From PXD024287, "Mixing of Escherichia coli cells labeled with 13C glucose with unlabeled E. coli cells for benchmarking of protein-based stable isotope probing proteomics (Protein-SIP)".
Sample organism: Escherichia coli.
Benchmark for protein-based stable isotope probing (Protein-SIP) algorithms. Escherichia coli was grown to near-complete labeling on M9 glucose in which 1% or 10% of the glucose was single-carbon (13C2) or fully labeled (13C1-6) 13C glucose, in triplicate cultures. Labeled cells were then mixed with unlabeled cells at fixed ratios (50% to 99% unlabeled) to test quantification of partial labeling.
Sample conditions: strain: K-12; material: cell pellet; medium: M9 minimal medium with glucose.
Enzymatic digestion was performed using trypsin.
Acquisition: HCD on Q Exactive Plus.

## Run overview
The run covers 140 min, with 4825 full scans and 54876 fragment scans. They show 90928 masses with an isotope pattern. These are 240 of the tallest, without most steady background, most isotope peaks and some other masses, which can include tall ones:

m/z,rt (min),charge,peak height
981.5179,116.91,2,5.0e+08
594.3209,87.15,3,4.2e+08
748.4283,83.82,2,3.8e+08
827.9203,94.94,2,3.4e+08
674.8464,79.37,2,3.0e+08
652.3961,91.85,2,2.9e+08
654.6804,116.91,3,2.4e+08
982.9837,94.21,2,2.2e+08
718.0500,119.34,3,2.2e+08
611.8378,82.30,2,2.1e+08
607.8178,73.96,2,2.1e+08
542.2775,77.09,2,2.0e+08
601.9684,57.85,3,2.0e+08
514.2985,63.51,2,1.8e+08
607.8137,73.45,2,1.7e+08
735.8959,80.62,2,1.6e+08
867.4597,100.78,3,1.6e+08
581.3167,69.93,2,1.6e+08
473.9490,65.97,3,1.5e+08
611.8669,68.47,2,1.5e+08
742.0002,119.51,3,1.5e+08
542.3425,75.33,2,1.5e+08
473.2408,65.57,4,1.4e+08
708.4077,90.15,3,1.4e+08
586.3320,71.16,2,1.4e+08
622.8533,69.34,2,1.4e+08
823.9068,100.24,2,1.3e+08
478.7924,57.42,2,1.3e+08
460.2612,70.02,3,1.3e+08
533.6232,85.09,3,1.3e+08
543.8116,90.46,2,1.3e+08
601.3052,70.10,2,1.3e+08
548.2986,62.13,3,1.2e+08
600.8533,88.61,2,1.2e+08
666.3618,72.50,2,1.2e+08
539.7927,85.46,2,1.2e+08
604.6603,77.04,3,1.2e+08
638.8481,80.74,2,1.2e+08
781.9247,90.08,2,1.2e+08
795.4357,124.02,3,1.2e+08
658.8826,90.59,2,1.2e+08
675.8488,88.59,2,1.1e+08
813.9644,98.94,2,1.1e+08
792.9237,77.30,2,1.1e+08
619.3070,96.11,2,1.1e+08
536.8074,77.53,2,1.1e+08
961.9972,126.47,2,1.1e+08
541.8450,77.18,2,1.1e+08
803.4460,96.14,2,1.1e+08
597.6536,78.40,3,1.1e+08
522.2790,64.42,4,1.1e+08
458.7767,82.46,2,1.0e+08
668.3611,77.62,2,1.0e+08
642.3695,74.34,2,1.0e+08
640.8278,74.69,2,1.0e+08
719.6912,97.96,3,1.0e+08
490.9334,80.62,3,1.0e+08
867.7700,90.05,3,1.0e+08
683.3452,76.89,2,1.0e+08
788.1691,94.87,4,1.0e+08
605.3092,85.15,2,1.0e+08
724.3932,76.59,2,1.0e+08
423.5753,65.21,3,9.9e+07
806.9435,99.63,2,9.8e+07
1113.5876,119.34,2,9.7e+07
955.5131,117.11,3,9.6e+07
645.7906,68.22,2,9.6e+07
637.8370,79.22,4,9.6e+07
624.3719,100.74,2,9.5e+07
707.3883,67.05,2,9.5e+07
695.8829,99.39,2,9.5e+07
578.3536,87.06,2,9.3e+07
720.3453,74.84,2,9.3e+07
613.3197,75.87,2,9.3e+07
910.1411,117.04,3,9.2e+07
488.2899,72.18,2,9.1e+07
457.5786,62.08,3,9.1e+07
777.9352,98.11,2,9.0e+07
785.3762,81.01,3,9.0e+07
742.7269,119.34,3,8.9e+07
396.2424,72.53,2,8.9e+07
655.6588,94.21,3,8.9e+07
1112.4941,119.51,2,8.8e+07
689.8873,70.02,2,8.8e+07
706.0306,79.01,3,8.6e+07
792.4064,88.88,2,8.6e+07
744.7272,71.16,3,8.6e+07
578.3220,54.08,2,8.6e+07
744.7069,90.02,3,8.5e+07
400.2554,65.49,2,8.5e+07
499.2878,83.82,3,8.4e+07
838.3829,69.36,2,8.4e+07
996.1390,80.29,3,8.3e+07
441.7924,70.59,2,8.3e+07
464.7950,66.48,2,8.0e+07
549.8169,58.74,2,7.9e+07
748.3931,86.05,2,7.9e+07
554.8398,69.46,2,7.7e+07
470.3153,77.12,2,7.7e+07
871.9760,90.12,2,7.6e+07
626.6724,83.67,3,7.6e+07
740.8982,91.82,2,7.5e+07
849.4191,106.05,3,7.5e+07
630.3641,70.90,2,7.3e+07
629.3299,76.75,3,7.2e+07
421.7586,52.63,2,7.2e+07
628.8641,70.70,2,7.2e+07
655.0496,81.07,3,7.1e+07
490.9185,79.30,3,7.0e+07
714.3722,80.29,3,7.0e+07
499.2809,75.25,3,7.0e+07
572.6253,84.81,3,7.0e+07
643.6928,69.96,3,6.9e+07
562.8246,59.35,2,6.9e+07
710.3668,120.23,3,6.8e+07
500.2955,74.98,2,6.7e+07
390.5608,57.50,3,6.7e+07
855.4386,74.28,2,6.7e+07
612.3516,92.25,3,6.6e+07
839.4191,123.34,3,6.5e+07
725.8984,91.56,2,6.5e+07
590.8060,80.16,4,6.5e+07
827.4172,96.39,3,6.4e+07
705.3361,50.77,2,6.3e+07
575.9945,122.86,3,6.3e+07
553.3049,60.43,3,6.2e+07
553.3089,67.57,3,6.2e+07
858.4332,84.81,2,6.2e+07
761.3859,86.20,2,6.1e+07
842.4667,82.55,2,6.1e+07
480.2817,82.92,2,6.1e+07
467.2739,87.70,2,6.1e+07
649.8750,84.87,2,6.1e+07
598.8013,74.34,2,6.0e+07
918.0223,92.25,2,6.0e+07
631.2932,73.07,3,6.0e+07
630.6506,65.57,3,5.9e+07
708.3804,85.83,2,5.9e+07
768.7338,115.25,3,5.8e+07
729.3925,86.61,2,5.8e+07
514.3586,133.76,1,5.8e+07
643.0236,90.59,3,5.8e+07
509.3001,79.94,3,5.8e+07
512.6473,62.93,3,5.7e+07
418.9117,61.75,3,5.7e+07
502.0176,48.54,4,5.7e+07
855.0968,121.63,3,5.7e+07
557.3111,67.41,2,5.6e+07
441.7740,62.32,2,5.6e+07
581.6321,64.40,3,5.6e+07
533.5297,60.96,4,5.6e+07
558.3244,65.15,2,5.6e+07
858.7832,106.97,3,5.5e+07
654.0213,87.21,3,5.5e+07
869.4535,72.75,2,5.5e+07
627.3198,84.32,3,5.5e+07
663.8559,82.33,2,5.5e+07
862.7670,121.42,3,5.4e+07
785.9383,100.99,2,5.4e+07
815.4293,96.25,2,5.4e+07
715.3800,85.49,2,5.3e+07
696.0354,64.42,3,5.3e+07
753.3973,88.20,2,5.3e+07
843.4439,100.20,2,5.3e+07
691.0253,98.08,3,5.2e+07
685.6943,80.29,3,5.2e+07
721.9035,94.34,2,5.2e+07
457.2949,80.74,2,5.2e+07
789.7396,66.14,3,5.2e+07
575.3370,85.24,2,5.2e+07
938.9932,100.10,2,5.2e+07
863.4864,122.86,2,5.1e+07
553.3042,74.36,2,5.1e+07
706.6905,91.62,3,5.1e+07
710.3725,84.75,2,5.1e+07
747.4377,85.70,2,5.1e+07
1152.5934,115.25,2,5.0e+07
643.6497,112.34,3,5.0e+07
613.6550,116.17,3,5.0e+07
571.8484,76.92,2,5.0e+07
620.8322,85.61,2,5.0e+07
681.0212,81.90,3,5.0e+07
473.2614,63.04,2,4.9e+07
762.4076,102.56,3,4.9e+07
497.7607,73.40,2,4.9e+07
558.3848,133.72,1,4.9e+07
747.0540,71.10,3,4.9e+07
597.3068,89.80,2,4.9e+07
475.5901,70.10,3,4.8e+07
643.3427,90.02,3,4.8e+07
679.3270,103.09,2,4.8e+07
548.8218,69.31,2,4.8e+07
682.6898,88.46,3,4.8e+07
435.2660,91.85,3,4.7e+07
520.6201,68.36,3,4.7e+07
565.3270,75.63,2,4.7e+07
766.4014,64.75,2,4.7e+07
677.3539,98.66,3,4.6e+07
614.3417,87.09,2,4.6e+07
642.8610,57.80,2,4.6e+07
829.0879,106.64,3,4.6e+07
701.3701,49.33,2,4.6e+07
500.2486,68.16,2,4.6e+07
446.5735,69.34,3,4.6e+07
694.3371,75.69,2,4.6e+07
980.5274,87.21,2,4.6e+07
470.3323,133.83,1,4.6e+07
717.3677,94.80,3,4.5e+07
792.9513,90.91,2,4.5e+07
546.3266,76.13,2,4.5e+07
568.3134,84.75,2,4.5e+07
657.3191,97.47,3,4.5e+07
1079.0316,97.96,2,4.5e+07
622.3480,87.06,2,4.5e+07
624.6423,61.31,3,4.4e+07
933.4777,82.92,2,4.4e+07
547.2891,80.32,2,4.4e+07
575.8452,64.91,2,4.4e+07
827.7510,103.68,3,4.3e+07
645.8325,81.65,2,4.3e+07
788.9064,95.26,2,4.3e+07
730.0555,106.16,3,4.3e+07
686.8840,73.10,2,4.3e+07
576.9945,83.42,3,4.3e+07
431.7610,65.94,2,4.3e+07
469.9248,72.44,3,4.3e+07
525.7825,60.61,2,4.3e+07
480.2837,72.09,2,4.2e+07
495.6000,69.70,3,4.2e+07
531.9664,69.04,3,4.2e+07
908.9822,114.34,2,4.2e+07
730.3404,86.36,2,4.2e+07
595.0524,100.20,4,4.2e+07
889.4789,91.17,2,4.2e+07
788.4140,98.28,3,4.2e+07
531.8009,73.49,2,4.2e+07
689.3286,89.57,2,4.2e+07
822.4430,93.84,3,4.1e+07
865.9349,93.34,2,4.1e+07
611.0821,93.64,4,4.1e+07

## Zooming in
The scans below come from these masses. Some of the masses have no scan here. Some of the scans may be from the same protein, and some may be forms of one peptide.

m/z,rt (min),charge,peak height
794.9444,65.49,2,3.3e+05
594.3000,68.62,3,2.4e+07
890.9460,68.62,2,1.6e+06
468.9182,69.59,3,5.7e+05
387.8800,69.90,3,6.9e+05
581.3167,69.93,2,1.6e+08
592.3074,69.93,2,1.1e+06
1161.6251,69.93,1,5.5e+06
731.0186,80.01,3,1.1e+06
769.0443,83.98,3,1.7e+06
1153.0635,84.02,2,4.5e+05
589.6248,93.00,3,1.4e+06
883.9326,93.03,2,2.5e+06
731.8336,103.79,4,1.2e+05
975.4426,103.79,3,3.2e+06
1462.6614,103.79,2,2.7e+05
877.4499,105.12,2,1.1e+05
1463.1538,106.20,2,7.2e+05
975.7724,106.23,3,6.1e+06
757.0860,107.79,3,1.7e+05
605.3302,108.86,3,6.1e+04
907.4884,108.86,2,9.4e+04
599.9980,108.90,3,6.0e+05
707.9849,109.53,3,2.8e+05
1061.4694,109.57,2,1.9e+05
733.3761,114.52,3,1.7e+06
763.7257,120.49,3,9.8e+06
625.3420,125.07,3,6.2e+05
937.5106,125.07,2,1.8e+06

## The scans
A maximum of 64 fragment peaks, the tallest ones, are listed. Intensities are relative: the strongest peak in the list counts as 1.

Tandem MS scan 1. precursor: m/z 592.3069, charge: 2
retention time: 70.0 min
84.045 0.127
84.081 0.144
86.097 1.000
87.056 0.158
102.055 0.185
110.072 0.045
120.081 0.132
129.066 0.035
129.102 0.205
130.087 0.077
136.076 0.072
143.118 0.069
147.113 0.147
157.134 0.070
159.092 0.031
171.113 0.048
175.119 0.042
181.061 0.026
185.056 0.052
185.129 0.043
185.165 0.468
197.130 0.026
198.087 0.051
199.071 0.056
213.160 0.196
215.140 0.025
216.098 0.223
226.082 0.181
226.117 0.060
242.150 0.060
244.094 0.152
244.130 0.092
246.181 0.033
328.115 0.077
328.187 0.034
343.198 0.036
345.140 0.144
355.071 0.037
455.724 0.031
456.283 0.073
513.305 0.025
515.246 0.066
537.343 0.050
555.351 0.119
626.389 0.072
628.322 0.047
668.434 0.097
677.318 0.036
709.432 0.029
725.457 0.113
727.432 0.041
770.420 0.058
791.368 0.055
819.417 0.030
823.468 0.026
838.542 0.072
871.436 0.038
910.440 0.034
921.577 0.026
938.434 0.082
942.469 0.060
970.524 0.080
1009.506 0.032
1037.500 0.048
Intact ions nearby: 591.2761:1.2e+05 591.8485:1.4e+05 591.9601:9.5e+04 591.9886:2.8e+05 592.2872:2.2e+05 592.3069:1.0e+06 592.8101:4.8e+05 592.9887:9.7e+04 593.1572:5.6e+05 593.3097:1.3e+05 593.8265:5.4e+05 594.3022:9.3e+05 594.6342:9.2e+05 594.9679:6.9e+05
Best candidate: AGIALNDNFVK plus a sodium ion in place of a proton (+21.982 Da), site not determined
Est. probability: 0.75
Competing matches: nothing close
Protein: Glyceraldehyde-3-phosphate dehydrogenase A (gapA, P0A9B4), if the peptide is right
What each peak is: 147.11 y1; 246.18 y2; 871.44 y7; 942.47 y8; 129.07 b2; 242.15 b3; 677.32 b7; 791.37 b8; 938.43 b9; 1037.50 b10; 129.10 y1-H2O; 130.09 y1-NH3; 910.44 a9; 1009.51 a10; 84.08 imm K-NH3; 86.10 imm L/I; 87.06 imm N; 120.08 imm F

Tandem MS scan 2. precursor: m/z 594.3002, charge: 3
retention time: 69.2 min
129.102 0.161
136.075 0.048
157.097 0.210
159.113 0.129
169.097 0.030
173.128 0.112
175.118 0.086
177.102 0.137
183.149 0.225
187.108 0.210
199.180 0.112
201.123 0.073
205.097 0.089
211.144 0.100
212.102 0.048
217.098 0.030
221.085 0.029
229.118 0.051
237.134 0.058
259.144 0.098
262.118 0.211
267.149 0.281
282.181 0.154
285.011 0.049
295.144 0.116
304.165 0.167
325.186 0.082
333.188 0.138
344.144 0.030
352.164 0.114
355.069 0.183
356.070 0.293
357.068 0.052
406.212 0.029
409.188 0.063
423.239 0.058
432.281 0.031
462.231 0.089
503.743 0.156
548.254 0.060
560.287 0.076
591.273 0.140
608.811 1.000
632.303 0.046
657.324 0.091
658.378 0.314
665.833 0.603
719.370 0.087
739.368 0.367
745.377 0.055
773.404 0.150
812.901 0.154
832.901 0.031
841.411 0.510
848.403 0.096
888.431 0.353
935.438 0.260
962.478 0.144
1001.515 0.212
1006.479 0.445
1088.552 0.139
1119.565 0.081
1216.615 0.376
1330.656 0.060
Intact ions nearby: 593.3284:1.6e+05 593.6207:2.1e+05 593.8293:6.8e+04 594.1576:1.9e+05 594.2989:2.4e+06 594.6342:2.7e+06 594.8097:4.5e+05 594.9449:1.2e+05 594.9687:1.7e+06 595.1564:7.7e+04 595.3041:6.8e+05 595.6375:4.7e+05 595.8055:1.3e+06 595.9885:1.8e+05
Best candidate: VGFFNPIASEKEEGTR
Est. probability: 0.99
Competing matches: nothing close
Protein: Small ribosomal subunit protein bS16 (rpsP, P0A7T5)
What each peak is: 175.12 y1; 333.19 y3; 462.23 y4; 591.27 y5; 719.37 y6; 848.40 y7; 935.44 y8; 1006.48 y9; 503.74 y9^2+; 1119.57 y10; 560.29 y10^2+; 1216.62 y11; 608.81 y11^2+; 1330.66 y12; 665.83 y12^2+; 739.37 y13^2+; 812.90 y14^2+; 841.41 y15^2+; 157.10 b2; 304.17 b3; 657.32 y12-NH3^2+; 832.90 y15-NH3^2+; 548.25 b5-NH3; 129.10 a2; 177.10 int. GF-CO; 183.15 int. PI-CO; 205.10 int. GF; 211.14 int. PI; 212.10 int. NP; 262.12 int. FN; 267.15 int. FF-CO; 282.18 int. PIA; 295.14 int. FF; 325.19 int. NPI; 352.16 int. GFF; 409.19 int. FFN

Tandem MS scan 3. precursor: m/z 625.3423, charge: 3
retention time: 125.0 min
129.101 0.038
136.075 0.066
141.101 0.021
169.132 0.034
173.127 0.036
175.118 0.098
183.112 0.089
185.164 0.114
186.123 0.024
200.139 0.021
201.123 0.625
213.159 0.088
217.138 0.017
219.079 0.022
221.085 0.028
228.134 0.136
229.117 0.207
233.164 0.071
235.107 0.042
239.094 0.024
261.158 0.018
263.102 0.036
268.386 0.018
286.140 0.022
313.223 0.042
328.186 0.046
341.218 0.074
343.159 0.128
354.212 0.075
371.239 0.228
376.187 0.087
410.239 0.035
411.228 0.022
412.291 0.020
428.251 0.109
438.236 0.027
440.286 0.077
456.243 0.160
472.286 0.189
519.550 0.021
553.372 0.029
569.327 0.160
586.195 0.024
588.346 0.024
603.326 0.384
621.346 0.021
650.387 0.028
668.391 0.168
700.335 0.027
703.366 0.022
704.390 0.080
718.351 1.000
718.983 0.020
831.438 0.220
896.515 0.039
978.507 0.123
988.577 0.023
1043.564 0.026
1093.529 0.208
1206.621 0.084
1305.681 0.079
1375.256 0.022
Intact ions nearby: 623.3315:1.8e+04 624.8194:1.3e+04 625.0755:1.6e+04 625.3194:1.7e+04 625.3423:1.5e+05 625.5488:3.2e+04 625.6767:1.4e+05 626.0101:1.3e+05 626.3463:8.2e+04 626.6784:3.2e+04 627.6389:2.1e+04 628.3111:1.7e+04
Best candidate: DLGGLIVIDFIDMTPVR
Est. probability: 0.99
Competing matches: nothing close
Protein: Ribonuclease E (rne, P21513)
What each peak is: 175.12 y1; 371.24 y3; 186.12 y3^2+; 472.29 y4; 603.33 y5; 718.35 y6; 831.44 y7; 978.51 y8; 1093.53 y9; 1206.62 y10; 1305.68 y11; 229.12 b2; 286.14 b3; 343.16 b4; 456.24 b5; 569.33 b6; 668.39 b7; 1043.56 b10; 354.21 y3-NH3; 228.13 y4-NH3^2+; 700.34 y6-H2O; 438.24 b5-H2O; 650.39 b7-H2O; 201.12 a2; 428.25 a5; 185.16 int. IV-CO; 213.16 int. IV; 233.16 int. FI-CO; 235.11 int. DF-CO; 261.16 int. FI; 263.10 int. DF; 328.19 int. VID; 341.22 int. LGGL; 376.19 int. IDF

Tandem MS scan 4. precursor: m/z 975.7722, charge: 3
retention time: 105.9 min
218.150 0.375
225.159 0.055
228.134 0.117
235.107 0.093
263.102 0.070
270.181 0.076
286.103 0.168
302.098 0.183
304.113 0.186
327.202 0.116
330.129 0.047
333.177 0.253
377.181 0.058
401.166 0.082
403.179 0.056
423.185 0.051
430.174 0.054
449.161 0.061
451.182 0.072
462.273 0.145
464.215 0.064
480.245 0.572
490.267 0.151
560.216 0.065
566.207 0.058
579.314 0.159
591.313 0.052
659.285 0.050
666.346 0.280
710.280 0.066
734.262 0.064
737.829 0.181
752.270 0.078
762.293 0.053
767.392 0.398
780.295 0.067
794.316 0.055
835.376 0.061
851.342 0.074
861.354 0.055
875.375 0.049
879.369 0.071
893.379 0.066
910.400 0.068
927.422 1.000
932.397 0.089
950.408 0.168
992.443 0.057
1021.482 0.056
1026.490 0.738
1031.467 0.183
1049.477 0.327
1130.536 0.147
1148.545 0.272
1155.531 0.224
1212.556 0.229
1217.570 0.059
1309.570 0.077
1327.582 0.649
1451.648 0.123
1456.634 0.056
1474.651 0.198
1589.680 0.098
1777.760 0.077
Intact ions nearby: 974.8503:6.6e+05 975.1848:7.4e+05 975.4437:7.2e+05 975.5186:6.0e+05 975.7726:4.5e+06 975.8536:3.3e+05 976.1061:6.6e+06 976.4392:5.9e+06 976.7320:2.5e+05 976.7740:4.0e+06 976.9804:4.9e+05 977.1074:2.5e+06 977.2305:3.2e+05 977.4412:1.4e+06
Best candidate: GVLGYTEDDVVSTDFN[Deamidated]GEVC[Carbamidomethyl]TSVFDAK
Est. probability: 0.99
Competing matches: nothing close
Protein: Glyceraldehyde-3-phosphate dehydrogenase A (gapA, P0A9B4)
What each peak is: 218.15 y2; 333.18 y3; 480.25 y4; 579.31 y5; 666.35 y6; 767.39 y7; 927.42 y8; 464.22 y8^2+; 1026.49 y9; 1155.53 y10; 1212.56 y11; 1327.58 y12; 1474.65 y13; 737.83 y13^2+; 1589.68 y14; 1777.76 y16; 270.18 b3; 327.20 b4; 490.27 b5; 591.31 b6; 835.38 b8; 950.41 b9; 1049.48 b10; 1148.55 b11; 1451.65 b14; 910.40 y8-NH3; 1309.57 y12-H2O; 1456.63 y13-H2O; 932.40 b9-H2O; 1031.47 b10-H2O; 1130.54 b11-H2O; 1217.57 b12-H2O; 462.27 a5; 1021.48 a10; 235.11 int. DF-CO; 263.10 int. DF; 286.10 int. STD-H2O; 302.10 int. N[Deamidated]GE; 304.11 int. STD; 330.13 int. DDV; 401.17 int. N[Deamidated]GEV; 403.18 int. VSTD; 451.18 int. GYTE

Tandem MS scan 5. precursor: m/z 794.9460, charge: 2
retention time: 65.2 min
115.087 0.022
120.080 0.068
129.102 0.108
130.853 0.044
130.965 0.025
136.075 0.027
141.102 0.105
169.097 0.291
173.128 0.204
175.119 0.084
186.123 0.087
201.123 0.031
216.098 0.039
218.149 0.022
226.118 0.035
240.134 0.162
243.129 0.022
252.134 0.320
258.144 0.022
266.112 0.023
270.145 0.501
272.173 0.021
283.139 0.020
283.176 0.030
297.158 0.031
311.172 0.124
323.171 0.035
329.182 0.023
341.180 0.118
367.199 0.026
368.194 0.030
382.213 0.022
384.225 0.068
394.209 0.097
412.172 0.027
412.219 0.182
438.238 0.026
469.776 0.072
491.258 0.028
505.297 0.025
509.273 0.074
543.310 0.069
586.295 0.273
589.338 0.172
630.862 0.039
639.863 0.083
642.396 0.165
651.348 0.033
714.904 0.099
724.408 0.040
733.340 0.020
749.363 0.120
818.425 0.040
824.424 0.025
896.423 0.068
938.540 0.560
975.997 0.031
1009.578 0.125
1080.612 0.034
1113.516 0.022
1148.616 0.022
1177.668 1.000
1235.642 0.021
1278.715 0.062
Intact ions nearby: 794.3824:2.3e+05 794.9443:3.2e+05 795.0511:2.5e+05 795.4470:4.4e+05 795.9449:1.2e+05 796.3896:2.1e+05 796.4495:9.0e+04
Best candidate: AAPATPAAPAQPGLLSR
Est. probability: 0.98
Competing matches: nothing close
Protein: Ribonuclease E (rne, P21513)
What each peak is: 175.12 y1; 642.40 y6; 938.54 y9; 469.78 y9^2+; 1009.58 y10; 505.30 y10^2+; 1080.61 y11; 1177.67 y12; 589.34 y12^2+; 1278.72 y13; 639.86 y13^2+; 240.13 b3; 311.17 b4; 412.22 b5; 509.27 b6; 651.35 b8; 630.86 y13-H2O^2+; 714.90 y15-H2O^2+; 394.21 b5-H2O; 491.26 b6-H2O; 115.09 a2; 283.18 a4; 384.23 a5; 141.10 int. AP-CO; 169.10 int. AP; 173.13 int. LS-CO; 201.12 int. LS; 226.12 int. QP; 252.13 int. PAT-H2O; 270.15 int. PAT; 283.14 int. QPG; 297.16 int. PAQ; 341.18 int. APAT; 367.20 int. PATP; 368.19 int. APAQ; 438.24 int. PATPA

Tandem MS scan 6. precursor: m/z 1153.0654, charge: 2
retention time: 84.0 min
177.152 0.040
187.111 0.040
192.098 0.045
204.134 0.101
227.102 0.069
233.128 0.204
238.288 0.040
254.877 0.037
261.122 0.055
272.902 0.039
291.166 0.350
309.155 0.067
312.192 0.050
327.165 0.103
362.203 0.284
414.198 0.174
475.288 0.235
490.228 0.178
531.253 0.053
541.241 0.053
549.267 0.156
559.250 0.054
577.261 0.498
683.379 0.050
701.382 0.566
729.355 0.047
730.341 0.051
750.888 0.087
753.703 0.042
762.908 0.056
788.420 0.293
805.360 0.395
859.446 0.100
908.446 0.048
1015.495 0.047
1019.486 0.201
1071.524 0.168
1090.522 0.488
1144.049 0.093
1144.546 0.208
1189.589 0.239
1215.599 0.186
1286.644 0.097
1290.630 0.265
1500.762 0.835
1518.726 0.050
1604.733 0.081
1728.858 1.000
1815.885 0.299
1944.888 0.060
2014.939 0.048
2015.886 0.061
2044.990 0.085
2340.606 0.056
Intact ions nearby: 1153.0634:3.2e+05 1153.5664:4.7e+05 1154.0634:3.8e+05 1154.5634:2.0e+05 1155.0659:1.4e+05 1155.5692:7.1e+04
Best candidate: YPTQSPMPLTVAC[Carbamidomethyl]ASPELASGK
Est. probability: 0.99
Competing matches: nothing close
Protein: Ribonuclease E (rne, P21513)
What each peak is: 204.13 y2; 291.17 y3; 362.20 y4; 475.29 y5; 701.38 y7; 788.42 y8; 859.45 y9; 1019.49 y10; 1090.52 y11; 1189.59 y12; 1290.63 y13; 1500.76 y15; 750.89 y15^2+; 1728.86 y17; 1815.89 y18; 908.45 y18^2+; 2044.99 y20; 1071.52 y21^2+; 261.12 b2; 490.23 b4; 577.26 b5; 805.36 b7; 1015.50 b9; 1215.60 b11; 1286.64 b12; 1604.73 b15; 2014.94 b19; 187.11 y2-NH3; 683.38 y7-H2O; 559.25 b5-H2O; 233.13 a2; 549.27 a5; 1144.05 precursor-H2O^2+; 1144.55 precursor-NH3^2+; 227.10 int. PE; 309.16 int. PTQ-H2O; 312.19 int. PLT; 327.17 int. PTQ; 414.20 int. PTQS

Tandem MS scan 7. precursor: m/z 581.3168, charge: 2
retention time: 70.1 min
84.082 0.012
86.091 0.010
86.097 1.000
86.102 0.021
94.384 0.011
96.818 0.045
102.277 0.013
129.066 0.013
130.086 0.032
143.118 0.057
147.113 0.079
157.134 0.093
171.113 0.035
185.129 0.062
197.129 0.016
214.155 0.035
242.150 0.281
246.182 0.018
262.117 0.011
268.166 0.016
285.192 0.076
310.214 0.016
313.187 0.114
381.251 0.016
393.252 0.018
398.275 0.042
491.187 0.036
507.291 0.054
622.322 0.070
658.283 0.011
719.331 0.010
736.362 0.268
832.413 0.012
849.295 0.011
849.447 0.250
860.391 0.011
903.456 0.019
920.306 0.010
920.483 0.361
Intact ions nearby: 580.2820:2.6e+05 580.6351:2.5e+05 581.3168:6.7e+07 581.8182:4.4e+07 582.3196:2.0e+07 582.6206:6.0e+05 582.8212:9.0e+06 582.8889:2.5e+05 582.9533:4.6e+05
Best candidate: AGIALNDNFVK
Est. probability: 0.99
Competing matches: nothing close
Protein: Glyceraldehyde-3-phosphate dehydrogenase A (gapA, P0A9B4)
What each peak is: 147.11 y1; 246.18 y2; 393.25 y3; 507.29 y4; 622.32 y5; 736.36 y6; 849.45 y7; 920.48 y8; 129.07 b2; 242.15 b3; 313.19 b4; 130.09 y1-NH3; 719.33 y6-NH3; 832.41 y7-NH3; 903.46 y8-NH3; 214.16 a3; 285.19 a4; 143.12 int. GI-CO; 157.13 int. IA-CO; 171.11 int. GI; 185.13 int. IA; 262.12 int. NF; 491.19 int. NDNF; 84.08 imm K-NH3; 86.10 imm L/I

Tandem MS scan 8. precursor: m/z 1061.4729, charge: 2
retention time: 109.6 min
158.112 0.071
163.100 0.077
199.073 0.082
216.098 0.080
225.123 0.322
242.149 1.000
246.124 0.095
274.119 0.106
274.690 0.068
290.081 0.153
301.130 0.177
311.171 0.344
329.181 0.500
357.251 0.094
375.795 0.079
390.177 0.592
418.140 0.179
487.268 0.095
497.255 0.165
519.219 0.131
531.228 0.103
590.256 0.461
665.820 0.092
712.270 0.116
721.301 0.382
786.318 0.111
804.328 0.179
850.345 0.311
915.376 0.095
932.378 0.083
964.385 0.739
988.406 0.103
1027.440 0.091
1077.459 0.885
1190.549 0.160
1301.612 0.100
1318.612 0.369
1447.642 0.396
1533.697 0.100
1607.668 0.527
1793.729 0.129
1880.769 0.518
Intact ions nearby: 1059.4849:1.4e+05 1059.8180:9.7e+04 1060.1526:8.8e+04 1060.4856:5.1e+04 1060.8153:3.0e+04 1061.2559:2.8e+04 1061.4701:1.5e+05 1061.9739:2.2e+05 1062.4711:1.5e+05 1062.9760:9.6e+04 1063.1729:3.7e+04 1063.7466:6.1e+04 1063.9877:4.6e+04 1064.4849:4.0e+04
Best candidate: IQSWC[Carbamidomethyl]EQILNEMAEHYA
Est. probability: 0.99
Competing matches: nothing close
Protein: Flavodoxin 2 (fldB, P0ABY6)
What each peak is: 390.18 y3; 519.22 y4; 590.26 y5; 721.30 y6; 850.35 y7; 964.39 y8; 1077.46 y9; 1190.55 y10; 1318.61 y11; 1447.64 y12; 1607.67 y13; 1793.73 y14; 1880.77 y15; 242.15 b2; 329.18 b3; 804.33 b6; 932.38 b7; 225.12 b2-NH3; 311.17 b3-H2O; 497.26 b4-H2O; 786.32 b6-H2O; 915.38 b7-NH3; 216.10 int. QS; 246.12 int. SW-CO; 274.12 int. SW; 290.08 int. C[Carbamidomethyl]E; 301.13 int. HY; 418.14 int. C[Carbamidomethyl]EQ

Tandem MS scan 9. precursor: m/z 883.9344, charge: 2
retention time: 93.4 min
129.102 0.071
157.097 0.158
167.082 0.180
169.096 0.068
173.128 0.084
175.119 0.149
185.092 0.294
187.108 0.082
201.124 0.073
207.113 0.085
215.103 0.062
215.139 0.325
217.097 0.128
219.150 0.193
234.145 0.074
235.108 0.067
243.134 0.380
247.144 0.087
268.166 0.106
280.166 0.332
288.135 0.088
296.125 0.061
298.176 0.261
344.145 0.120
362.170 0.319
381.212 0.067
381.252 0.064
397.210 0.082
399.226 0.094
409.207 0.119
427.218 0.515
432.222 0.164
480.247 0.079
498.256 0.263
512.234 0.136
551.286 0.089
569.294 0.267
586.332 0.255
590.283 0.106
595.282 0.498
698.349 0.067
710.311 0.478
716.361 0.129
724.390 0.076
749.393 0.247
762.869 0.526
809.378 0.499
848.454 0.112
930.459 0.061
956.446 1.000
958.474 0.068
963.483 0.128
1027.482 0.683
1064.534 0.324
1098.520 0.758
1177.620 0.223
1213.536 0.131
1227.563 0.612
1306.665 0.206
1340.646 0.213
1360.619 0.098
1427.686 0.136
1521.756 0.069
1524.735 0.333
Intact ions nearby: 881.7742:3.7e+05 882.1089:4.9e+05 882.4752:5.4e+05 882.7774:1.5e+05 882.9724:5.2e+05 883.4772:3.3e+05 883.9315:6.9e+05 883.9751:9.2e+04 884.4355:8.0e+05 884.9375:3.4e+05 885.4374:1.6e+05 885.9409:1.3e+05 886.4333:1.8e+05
Best candidate: IEPSLEAAFVDYGAER
Est. probability: 0.99
Competing matches: nothing close
Protein: Ribonuclease E (rne, P21513)
What each peak is: 175.12 y1; 432.22 y4; 595.28 y5; 710.31 y6; 809.38 y7; 956.45 y8; 1027.48 y9; 1098.52 y10; 1227.56 y11; 1340.65 y12; 1427.69 y13; 1524.74 y14; 762.87 y14^2+; 243.13 b2; 427.22 b4; 409.21 b4-H2O; 215.14 a2; 399.23 a4; 157.10 int. PS-CO; 167.08 int. PS-H2O; 173.13 int. SL-CO; 185.09 int. PS; 187.11 int. VD-CO; 201.12 int. SL; 215.10 int. VD; 280.17 int. PSL-H2O; 298.18 int. PSL; 498.26 int. PSLEA; 569.29 int. PSLEAA
Probably co-isolated: FVDVEITDVYPNSLR [z=2] - 247.14 b2; 362.17 b3; 586.33 y5; 590.28 b5; 749.39 y6; 963.48 y8; 1064.53 y9; 1177.62 y10; 1306.67 y11

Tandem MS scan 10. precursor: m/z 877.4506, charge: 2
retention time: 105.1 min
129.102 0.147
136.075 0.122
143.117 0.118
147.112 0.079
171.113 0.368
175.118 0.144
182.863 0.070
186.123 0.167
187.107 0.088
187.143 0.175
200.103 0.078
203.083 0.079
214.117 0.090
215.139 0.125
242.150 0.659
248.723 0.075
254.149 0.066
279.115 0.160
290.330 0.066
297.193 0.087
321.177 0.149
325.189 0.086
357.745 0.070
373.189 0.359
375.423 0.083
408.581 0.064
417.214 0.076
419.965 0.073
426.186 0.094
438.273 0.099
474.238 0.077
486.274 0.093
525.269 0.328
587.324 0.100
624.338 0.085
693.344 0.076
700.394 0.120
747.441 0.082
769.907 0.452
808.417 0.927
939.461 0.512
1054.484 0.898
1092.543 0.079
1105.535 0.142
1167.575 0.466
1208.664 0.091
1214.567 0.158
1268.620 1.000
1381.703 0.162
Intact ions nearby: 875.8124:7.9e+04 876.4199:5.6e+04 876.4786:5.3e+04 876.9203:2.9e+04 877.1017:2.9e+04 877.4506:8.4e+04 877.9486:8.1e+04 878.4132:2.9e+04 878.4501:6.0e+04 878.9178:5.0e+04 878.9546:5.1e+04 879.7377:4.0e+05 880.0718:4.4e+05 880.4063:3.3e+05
Best candidate: GIAMLTIDMPSVGFSSK
Est. probability: 0.99
Competing matches: nothing close
Protein: Esterase FrsA (frsA, Q8X7N7)
What each peak is: 147.11 y1; 321.18 y3; 525.27 y5; 624.34 y6; 808.42 y8; 939.46 y9; 1054.48 y10; 1167.58 y11; 1268.62 y12; 1381.70 y13; 171.11 b2; 242.15 b3; 373.19 b4; 486.27 b5; 587.32 b6; 700.39 b7; 129.10 y1-H2O; 693.34 y7-H2O; 143.12 a2; 187.11 int. SV; 187.14 int. LT-CO; 203.08 int. AM; 215.14 int. LT; 417.21 int. AMLT

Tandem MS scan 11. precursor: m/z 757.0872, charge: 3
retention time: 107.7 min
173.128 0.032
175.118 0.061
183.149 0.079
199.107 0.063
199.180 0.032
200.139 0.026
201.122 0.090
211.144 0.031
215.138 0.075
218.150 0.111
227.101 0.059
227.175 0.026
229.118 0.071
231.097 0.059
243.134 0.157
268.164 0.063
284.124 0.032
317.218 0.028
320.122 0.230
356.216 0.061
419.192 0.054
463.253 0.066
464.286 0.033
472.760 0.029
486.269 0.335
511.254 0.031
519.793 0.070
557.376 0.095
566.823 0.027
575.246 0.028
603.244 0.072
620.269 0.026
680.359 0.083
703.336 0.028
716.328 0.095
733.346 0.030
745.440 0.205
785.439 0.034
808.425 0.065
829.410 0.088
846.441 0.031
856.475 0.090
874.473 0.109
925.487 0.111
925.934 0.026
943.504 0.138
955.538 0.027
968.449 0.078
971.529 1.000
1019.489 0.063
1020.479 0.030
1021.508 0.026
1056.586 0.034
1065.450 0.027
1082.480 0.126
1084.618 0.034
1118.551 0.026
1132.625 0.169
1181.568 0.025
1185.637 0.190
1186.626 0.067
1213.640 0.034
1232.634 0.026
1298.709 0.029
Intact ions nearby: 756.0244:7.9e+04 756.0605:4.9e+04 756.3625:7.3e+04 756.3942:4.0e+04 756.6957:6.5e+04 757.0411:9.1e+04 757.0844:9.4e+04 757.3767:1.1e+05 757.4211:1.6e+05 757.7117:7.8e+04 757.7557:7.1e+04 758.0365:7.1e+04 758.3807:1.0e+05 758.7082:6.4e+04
Best candidate: TELKEALASLELPEGMGLIVR
Est. probability: 0.99
Competing matches: nothing close
Protein: Ribonuclease E (rne, P21513)
What each peak is: 175.12 y1; 557.38 y5; 745.44 y7; 874.47 y8; 971.53 y9; 486.27 y9^2+; 1084.62 y10; 1213.64 y11; 231.10 b2; 785.44 b7; 856.48 b8; 943.50 b9; 1056.59 b10; 1185.64 b11; 1298.71 b12; 925.49 b9-H2O; 463.25 b9-H2O^2+; 519.79 b10-H2O^2+; 173.13 int. SL-CO; 183.15 int. LP-CO; 199.11 int. PE-CO; 199.18 int. LI-CO; 201.12 int. SL; 211.14 int. LP; 215.14 int. EL-CO; 227.10 int. PE; 227.18 int. LI; 243.13 int. EL; 284.12 int. PEG; 356.22 int. LEL

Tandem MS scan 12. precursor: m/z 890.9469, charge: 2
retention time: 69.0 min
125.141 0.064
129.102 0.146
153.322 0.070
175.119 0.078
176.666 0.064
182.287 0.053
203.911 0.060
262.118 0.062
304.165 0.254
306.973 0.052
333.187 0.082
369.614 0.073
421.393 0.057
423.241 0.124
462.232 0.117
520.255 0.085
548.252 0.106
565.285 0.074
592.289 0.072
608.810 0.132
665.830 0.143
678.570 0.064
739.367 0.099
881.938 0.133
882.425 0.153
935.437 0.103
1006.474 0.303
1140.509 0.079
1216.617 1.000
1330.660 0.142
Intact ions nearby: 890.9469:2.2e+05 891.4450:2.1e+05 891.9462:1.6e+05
The same neutral mass as scan 2, in a different charge state and at about the same time. Shared peaks include that scan's y4, y8, y9, y11, y11^2+, y12, y12^2+ and y13^2+.
Best candidate: VGFFNPIASEKEEGTR
Est. probability: 0.99
Competing matches: nothing close
Protein: Small ribosomal subunit protein bS16 (rpsP, P0A7T5)
What each peak is: 175.12 y1; 333.19 y3; 462.23 y4; 935.44 y8; 1006.47 y9; 1216.62 y11; 608.81 y11^2+; 1330.66 y12; 665.83 y12^2+; 739.37 y13^2+; 304.17 b3; 565.29 b5; 548.25 b5-NH3; 129.10 a2; 881.94 precursor-H2O^2+; 882.43 precursor-NH3^2+; 262.12 int. FN

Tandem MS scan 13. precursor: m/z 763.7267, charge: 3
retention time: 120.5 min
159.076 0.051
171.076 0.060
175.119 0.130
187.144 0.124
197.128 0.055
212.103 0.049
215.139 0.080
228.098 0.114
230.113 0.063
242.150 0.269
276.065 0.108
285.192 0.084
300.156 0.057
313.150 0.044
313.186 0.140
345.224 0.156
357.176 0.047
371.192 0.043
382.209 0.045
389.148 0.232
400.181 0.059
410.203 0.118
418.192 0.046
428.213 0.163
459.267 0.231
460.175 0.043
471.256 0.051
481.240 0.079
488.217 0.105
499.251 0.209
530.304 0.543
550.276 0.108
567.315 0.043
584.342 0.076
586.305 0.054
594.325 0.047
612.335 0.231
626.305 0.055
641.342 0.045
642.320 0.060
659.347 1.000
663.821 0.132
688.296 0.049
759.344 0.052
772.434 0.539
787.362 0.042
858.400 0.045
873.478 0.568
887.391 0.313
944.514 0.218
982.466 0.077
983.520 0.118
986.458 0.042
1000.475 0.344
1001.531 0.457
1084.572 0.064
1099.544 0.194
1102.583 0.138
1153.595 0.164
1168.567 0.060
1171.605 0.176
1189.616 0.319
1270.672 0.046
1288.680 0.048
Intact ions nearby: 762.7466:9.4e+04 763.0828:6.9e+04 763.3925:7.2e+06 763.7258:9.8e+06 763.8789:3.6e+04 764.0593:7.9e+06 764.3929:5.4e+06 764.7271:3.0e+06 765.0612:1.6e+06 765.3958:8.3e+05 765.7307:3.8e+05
Best candidate: not identified

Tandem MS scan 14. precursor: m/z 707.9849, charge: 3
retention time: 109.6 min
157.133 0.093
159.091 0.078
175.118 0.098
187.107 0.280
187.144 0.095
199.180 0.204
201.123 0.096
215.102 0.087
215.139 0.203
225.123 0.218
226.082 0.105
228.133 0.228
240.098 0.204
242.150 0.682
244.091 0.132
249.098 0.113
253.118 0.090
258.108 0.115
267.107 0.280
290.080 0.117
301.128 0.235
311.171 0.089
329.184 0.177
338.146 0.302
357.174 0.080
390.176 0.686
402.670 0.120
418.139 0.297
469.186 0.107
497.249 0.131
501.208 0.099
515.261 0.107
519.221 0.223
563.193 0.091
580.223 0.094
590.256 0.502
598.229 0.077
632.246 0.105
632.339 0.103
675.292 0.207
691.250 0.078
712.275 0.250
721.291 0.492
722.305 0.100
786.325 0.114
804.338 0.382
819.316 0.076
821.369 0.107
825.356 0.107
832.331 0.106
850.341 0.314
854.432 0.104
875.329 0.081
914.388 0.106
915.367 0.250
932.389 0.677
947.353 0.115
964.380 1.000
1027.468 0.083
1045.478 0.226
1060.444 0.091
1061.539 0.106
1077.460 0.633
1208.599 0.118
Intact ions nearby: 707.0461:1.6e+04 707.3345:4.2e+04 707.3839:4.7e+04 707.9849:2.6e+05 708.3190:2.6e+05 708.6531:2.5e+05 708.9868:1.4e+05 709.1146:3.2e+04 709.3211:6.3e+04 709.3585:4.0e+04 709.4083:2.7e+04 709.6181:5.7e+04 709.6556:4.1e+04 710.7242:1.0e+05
Same neutral mass as scan 8, at another charge and at about the same time. Recurring here: that scan's b7, y3, y4, y5, y6, y7, y8 and y9.
Best candidate: IQSWC[Carbamidomethyl]EQILNEMAEHYA
Est. probability: 0.99
Competing matches: nothing close
Protein: Flavodoxin 2 (fldB, P0ABY6)
What each peak is: 253.12 y2; 390.18 y3; 519.22 y4; 590.26 y5; 721.29 y6; 850.34 y7; 964.38 y8; 1077.46 y9; 242.15 b2; 329.18 b3; 515.26 b4; 675.29 b5; 804.34 b6; 932.39 b7; 1045.48 b8; 501.21 y4-H2O; 832.33 y7-H2O; 947.35 y8-NH3; 1060.44 y9-NH3; 225.12 b2-NH3; 311.17 b3-H2O; 497.25 b4-H2O; 786.33 b6-H2O; 914.39 b7-H2O; 915.37 b7-NH3; 1027.47 b8-H2O; 226.08 int. NE-H2O; 228.13 int. LN; 240.10 int. EQ-H2O; 244.09 int. NE; 249.10 int. EH-H2O; 258.11 int. EQ; 267.11 int. EH; 290.08 int. C[Carbamidomethyl]E; 301.13 int. HY; 338.15 int. AEH; 357.17 int. LNE; 418.14 int. C[Carbamidomethyl]EQ; 469.19 int. MAEH; 563.19 int. SWC[Carbamidomethyl]E; 159.09 imm W

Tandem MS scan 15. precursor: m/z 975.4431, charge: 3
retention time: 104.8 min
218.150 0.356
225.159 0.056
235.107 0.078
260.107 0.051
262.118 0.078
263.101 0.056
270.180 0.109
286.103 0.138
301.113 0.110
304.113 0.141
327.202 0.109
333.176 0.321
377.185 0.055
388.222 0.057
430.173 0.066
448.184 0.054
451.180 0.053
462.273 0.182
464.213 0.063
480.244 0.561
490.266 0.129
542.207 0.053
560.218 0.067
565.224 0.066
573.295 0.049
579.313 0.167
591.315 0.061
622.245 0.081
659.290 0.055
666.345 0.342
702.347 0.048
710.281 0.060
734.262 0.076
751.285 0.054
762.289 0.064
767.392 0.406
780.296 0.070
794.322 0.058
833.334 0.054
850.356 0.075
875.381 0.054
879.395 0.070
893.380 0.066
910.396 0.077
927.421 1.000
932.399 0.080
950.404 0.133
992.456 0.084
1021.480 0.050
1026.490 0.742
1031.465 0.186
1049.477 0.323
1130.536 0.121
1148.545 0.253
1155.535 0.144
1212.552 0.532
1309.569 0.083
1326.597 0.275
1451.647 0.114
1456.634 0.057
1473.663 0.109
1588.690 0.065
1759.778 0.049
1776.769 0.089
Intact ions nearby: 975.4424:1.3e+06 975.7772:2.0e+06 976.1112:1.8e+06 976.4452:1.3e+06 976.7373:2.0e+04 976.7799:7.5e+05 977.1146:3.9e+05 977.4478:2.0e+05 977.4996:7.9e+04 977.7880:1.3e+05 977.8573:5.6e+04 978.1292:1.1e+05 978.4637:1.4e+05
Compared with scan 4, this peptide measures about 0.99 Da lighter. Recurring here: scan 4's y5, y6, y7, y8, y8^2+, y9, y10 and y11. Moved by the same mass: that scan's y12 to 1326.60, y13 to 1473.66, y14 to 1588.69, y16 to 1776.77.
Best candidate: GVLGYTEDDVVSTDFNGEVC[Carbamidomethyl]TSVFDAK
Est. probability: 0.99
Competing matches: nothing close
Protein: Glyceraldehyde-3-phosphate dehydrogenase A (gapA, P0A9B4)
What each peak is: 218.15 y2; 333.18 y3; 480.24 y4; 579.31 y5; 666.35 y6; 767.39 y7; 927.42 y8; 464.21 y8^2+; 1026.49 y9; 1155.54 y10; 1212.55 y11; 1326.60 y12; 1473.66 y13; 1588.69 y14; 1776.77 y16; 270.18 b3; 327.20 b4; 490.27 b5; 591.32 b6; 950.40 b9; 1049.48 b10; 1148.55 b11; 1451.65 b14; 910.40 y8-NH3; 1309.57 y12-NH3; 1456.63 y13-NH3; 702.35 b7-H2O; 932.40 b9-H2O; 1031.47 b10-H2O; 1130.54 b11-H2O; 462.27 a5; 1021.48 a10; 235.11 int. DF-CO; 260.11 int. VC[Carbamidomethyl]; 262.12 int. FN; 263.10 int. DF; 286.10 int. STD-H2O; 301.11 int. NGE; 304.11 int. STD; 448.18 int. FNGE; 451.18 int. GYTE

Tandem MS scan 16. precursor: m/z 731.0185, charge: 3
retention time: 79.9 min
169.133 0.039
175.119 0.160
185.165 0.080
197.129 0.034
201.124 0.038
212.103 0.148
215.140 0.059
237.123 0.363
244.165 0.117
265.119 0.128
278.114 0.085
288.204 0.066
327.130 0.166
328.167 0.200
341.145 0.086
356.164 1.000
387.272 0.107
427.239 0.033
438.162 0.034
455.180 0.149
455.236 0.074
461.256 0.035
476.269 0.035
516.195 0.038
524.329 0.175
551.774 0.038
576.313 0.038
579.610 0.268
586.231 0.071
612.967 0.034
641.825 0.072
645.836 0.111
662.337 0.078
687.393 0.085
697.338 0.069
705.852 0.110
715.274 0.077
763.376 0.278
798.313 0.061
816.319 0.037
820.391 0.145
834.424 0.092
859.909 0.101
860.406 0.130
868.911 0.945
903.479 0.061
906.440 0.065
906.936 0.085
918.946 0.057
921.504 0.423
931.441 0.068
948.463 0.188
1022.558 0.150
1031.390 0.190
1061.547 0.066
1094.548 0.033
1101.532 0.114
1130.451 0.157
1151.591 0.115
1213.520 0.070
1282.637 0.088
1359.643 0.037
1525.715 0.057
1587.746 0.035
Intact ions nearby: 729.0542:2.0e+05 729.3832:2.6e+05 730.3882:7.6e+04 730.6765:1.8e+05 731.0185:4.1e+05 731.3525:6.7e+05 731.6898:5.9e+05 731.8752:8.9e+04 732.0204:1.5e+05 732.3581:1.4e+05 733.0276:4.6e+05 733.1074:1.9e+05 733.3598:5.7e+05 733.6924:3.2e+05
Best candidate: C[Pyro-carbamidomethyl]VIVPNDQMETPHYHVLR
Est. probability: 0.70
Competing matches: nothing close
Protein: Ribonuclease E (rne, P21513), if the peptide is right
What each peak is: 175.12 y1; 288.20 y2; 387.27 y3; 524.33 y4; 687.39 y5; 921.50 y7; 461.26 y7^2+; 1022.56 y8; 1151.59 y9; 1282.64 y10; 641.83 y10^2+; 705.85 y11^2+; 1525.72 y12; 763.38 y12^2+; 820.39 y13^2+; 868.91 y14^2+; 356.16 b3; 455.24 b4; 697.34 y11-NH3^2+; 859.91 y14-H2O^2+; 860.41 y14-NH3^2+; 328.17 a3; 427.24 a4; 169.13 int. VP-CO; 197.13 int. VP; 212.10 int. PN; 327.13 int. PND; 586.23 int. PNDQM; 715.27 int. PNDQME

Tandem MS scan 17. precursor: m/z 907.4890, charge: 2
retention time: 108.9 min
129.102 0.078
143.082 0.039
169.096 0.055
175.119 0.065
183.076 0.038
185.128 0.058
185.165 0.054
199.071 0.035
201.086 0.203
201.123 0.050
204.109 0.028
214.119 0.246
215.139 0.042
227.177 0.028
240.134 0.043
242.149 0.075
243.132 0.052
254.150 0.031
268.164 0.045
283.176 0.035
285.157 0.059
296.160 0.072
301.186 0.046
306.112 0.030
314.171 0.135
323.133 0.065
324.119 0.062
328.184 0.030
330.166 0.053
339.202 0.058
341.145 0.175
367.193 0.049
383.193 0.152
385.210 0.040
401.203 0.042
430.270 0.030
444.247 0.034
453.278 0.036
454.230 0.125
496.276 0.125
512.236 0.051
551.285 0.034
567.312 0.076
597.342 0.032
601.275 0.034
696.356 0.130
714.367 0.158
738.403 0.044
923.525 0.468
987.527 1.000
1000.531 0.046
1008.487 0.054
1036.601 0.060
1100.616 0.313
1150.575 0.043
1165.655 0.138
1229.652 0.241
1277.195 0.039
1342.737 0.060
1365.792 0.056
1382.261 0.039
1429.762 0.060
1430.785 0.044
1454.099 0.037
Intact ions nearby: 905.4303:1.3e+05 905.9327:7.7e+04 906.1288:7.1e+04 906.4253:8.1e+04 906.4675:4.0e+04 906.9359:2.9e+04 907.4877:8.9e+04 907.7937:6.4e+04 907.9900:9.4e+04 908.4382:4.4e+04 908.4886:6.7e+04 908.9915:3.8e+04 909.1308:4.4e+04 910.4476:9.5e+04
Best candidate: EALASLELPEGM[Oxidation]GLIVR
Est. probability: 0.99
Competing matches: nothing close
Protein: Ribonuclease E (rne, P21513)
What each peak is: 175.12 y1; 987.53 y9; 1100.62 y10; 1229.65 y11; 1342.74 y12; 1429.76 y13; 201.09 b2; 314.17 b3; 385.21 b4; 714.37 b7; 923.53 y9-CH4SO; 1165.66 y11-CH4SO; 183.08 b2-H2O; 296.16 b3-H2O; 367.19 b4-H2O; 454.23 b5-H2O; 567.31 b6-H2O; 696.36 b7-H2O; 185.13 int. AL; 201.12 int. SL; 215.14 int. LE-CO; 227.18 int. LI; 243.13 int. LE; 330.17 int. SLE; 401.20 int. ASLE

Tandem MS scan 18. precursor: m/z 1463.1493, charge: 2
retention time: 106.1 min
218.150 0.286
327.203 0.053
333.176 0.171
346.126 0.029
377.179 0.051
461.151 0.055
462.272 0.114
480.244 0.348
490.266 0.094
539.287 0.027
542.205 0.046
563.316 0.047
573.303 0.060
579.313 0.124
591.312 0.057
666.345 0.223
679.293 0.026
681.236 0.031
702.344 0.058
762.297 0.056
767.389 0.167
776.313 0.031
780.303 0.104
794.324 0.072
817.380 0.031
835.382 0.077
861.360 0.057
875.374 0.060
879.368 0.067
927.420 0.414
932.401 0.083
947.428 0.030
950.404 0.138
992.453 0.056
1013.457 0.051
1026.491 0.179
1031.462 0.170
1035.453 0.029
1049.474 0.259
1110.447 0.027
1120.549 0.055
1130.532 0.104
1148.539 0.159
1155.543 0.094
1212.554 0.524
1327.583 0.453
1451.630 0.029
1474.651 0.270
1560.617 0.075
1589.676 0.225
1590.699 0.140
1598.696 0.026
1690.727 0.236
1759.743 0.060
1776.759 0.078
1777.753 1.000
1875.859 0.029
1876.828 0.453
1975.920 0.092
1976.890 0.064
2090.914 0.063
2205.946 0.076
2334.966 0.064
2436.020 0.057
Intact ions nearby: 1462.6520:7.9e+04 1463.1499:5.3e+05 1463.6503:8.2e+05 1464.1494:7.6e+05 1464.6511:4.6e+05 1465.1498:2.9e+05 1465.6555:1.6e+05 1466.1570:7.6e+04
Same neutral mass as scan 4, in a different charge state and at about the same time. Recurring here: scan 4's y8, y9, y10, y11, y12, y13, y14 and y16.
Best candidate: GVLGYTEDDVVSTDFN[Deamidated]GEVC[Carbamidomethyl]TSVFDAK
Est. probability: 0.99
Competing matches: nothing close
Protein: Glyceraldehyde-3-phosphate dehydrogenase A (gapA, P0A9B4)
What each peak is: 218.15 y2; 333.18 y3; 480.24 y4; 579.31 y5; 666.35 y6; 767.39 y7; 927.42 y8; 1026.49 y9; 1155.54 y10; 1212.55 y11; 1327.58 y12; 1474.65 y13; 1589.68 y14; 1690.73 y15; 1777.75 y16; 1876.83 y17; 2090.91 y19; 2205.95 y20; 2436.02 y22; 327.20 b4; 490.27 b5; 591.31 b6; 835.38 b8; 950.40 b9; 1049.47 b10; 1148.54 b11; 1759.74 y16-H2O; 573.30 b6-H2O; 702.34 b7-H2O; 932.40 b9-H2O; 1031.46 b10-H2O; 1130.53 b11-H2O; 462.27 a5; 563.32 a6; 1120.55 a11; 346.13 int. TED; 461.15 int. TEDD

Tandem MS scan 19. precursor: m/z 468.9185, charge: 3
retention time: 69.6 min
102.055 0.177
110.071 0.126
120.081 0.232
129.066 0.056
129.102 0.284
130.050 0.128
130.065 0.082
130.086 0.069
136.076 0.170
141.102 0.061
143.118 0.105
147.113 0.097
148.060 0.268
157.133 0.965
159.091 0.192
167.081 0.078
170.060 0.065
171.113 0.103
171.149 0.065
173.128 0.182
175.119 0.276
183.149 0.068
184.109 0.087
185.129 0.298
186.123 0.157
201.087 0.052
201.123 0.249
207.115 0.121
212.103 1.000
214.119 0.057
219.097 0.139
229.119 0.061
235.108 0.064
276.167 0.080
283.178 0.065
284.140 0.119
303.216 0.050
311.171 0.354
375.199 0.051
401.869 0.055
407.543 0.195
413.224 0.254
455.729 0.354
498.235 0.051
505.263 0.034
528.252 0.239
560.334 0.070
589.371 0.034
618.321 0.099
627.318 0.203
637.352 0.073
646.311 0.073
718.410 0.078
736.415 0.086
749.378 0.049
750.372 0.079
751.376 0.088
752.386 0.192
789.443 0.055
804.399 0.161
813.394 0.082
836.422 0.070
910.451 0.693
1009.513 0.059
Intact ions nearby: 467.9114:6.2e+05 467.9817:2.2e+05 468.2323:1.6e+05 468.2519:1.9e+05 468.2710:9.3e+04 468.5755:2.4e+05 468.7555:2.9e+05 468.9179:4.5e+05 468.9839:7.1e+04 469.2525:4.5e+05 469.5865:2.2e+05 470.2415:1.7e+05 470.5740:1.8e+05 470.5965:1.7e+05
Best candidate: ALPNVPWVDHTR
Est. probability: 0.99
Competing matches: nothing close
Protein: Esterase FrsA (frsA, Q8X7N7)
What each peak is: 175.12 y1; 276.17 y2; 413.22 y3; 207.12 y3^2+; 528.25 y4; 627.32 y5; 813.39 y6; 910.45 y7; 455.73 y7^2+; 1009.51 y8; 505.26 y8^2+; 407.54 y10^3+; 185.13 b2; 157.13 a2; 311.17 int. PNV; 498.24 int. PWVD; 110.07 imm H; 159.09 imm W

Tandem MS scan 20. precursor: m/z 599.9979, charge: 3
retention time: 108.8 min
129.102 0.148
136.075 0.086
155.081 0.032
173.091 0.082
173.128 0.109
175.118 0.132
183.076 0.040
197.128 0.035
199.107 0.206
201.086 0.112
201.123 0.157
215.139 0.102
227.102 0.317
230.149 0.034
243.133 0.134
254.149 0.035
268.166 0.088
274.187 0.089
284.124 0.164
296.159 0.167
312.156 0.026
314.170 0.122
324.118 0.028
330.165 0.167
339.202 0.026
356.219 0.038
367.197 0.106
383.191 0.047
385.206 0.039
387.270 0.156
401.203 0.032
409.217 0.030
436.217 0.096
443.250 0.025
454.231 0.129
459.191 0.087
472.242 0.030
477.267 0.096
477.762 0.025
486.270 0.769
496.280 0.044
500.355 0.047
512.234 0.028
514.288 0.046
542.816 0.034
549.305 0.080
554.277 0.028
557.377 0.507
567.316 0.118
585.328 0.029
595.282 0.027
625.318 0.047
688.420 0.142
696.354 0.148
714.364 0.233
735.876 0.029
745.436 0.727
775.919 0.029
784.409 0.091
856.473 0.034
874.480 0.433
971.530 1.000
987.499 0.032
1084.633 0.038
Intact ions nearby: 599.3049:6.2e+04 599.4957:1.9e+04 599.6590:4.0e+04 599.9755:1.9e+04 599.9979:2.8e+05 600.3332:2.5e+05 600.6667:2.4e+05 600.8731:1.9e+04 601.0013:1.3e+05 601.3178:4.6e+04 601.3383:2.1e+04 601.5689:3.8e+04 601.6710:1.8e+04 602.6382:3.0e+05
Compared with scan 17, this peptide measures about 15.99 Da lighter. Shared peaks include scan 17's b2, b3, b4, b7 and y1. Shifted by that mass: that scan's y9 to 971.53.
Best candidate: EALASLELPEGMGLIVR
Est. probability: 0.99
Competing matches: nothing close
Protein: Ribonuclease E (rne, P21513)
What each peak is: 175.12 y1; 274.19 y2; 387.27 y3; 500.36 y4; 557.38 y5; 688.42 y6; 745.44 y7; 874.48 y8; 971.53 y9; 486.27 y9^2+; 542.82 y10^2+; 201.09 b2; 314.17 b3; 385.21 b4; 472.24 b5; 585.33 b6; 714.36 b7; 856.47 y8-H2O; 477.27 y9-H2O^2+; 477.76 y9-NH3^2+; 183.08 b2-H2O; 296.16 b3-H2O; 367.20 b4-H2O; 454.23 b5-H2O; 567.32 b6-H2O; 696.35 b7-H2O; 173.09 a2; 173.13 int. SL-CO; 199.11 int. PE-CO; 201.12 int. SL; 215.14 int. LE-CO; 227.10 int. PE; 243.13 int. LE; 284.12 int. PEG; 312.16 int. SLE-H2O; 330.17 int. SLE; 356.22 int. LEL; 401.20 int. ASLE; 443.25 int. SLEL

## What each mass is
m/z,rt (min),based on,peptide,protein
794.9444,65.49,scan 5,AAPATPAAPAQPGLLSR,rne
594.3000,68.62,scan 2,VGFFNPIASEKEEGTR,rpsP
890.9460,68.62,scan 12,VGFFNPIASEKEEGTR,rpsP
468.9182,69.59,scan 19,ALPNVPWVDHTR,frsA
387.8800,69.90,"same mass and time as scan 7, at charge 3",AGIALNDNFVK,gapA
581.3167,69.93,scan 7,AGIALNDNFVK,gapA
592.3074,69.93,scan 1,AGIALNDNFVK with a sodium ion in place of a proton (+21.982 Da) (unlocalised) (uncertain),"gapA, if the peptide is right"
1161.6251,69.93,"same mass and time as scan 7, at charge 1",AGIALNDNFVK,gapA
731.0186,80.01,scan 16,C[Pyro-carbamidomethyl]VIVPNDQMETPHYHVLR (uncertain),"rne, if the peptide is right"
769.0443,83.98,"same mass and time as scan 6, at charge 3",YPTQSPMPLTVAC[Carbamidomethyl]ASPELASGK,rne
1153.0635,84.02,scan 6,YPTQSPMPLTVAC[Carbamidomethyl]ASPELASGK,rne
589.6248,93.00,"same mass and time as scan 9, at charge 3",IEPSLEAAFVDYGAER,rne
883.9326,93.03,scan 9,IEPSLEAAFVDYGAER,rne
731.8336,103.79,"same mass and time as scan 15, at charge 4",GVLGYTEDDVVSTDFNGEVC[Carbamidomethyl]TSVFDAK,gapA
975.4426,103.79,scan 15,GVLGYTEDDVVSTDFNGEVC[Carbamidomethyl]TSVFDAK,gapA
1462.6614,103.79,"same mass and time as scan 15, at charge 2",GVLGYTEDDVVSTDFNGEVC[Carbamidomethyl]TSVFDAK,gapA
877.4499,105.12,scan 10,GIAMLTIDMPSVGFSSK,frsA
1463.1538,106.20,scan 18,GVLGYTEDDVVSTDFN[Deamidated]GEVC[Carbamidomethyl]TSVFDAK,gapA
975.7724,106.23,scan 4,GVLGYTEDDVVSTDFN[Deamidated]GEVC[Carbamidomethyl]TSVFDAK,gapA
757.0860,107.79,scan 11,TELKEALASLELPEGMGLIVR,rne
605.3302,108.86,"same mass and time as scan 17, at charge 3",EALASLELPEGM[Oxidation]GLIVR,rne
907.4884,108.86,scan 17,EALASLELPEGM[Oxidation]GLIVR,rne
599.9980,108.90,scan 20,EALASLELPEGMGLIVR,rne
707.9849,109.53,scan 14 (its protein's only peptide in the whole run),IQSWC[Carbamidomethyl]EQILNEMAEHYA,fldB (rests on one peptide)
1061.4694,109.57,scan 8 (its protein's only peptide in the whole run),IQSWC[Carbamidomethyl]EQILNEMAEHYA,fldB (rests on one peptide)
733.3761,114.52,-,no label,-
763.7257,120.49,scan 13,no label,-
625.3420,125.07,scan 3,DLGGLIVIDFIDMTPVR,rne
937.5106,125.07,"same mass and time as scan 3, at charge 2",DLGGLIVIDFIDMTPVR,rne

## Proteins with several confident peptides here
- Scans 3, 5, 6, 9, 11, 17 and 20: 6 peptides of Ribonuclease E (rne, P21513). These scans cover residues 49-64, 149-169, 338-354, 557-573 and 820-841 of its 1061 residues. Scan 16 may belong here too.
- Scans 4, 7, 15 and 18: 2 peptides of Glyceraldehyde-3-phosphate dehydrogenase A (gapA, P0A9B4). These scans cover residues 270-307 of its 331 residues. Scan 1 may belong here too.
- Scans 10 and 19: 2 peptides of Esterase FrsA (frsA, Q8X7N7). These scans cover residues 222-238 and 255-266 of its 414 residues.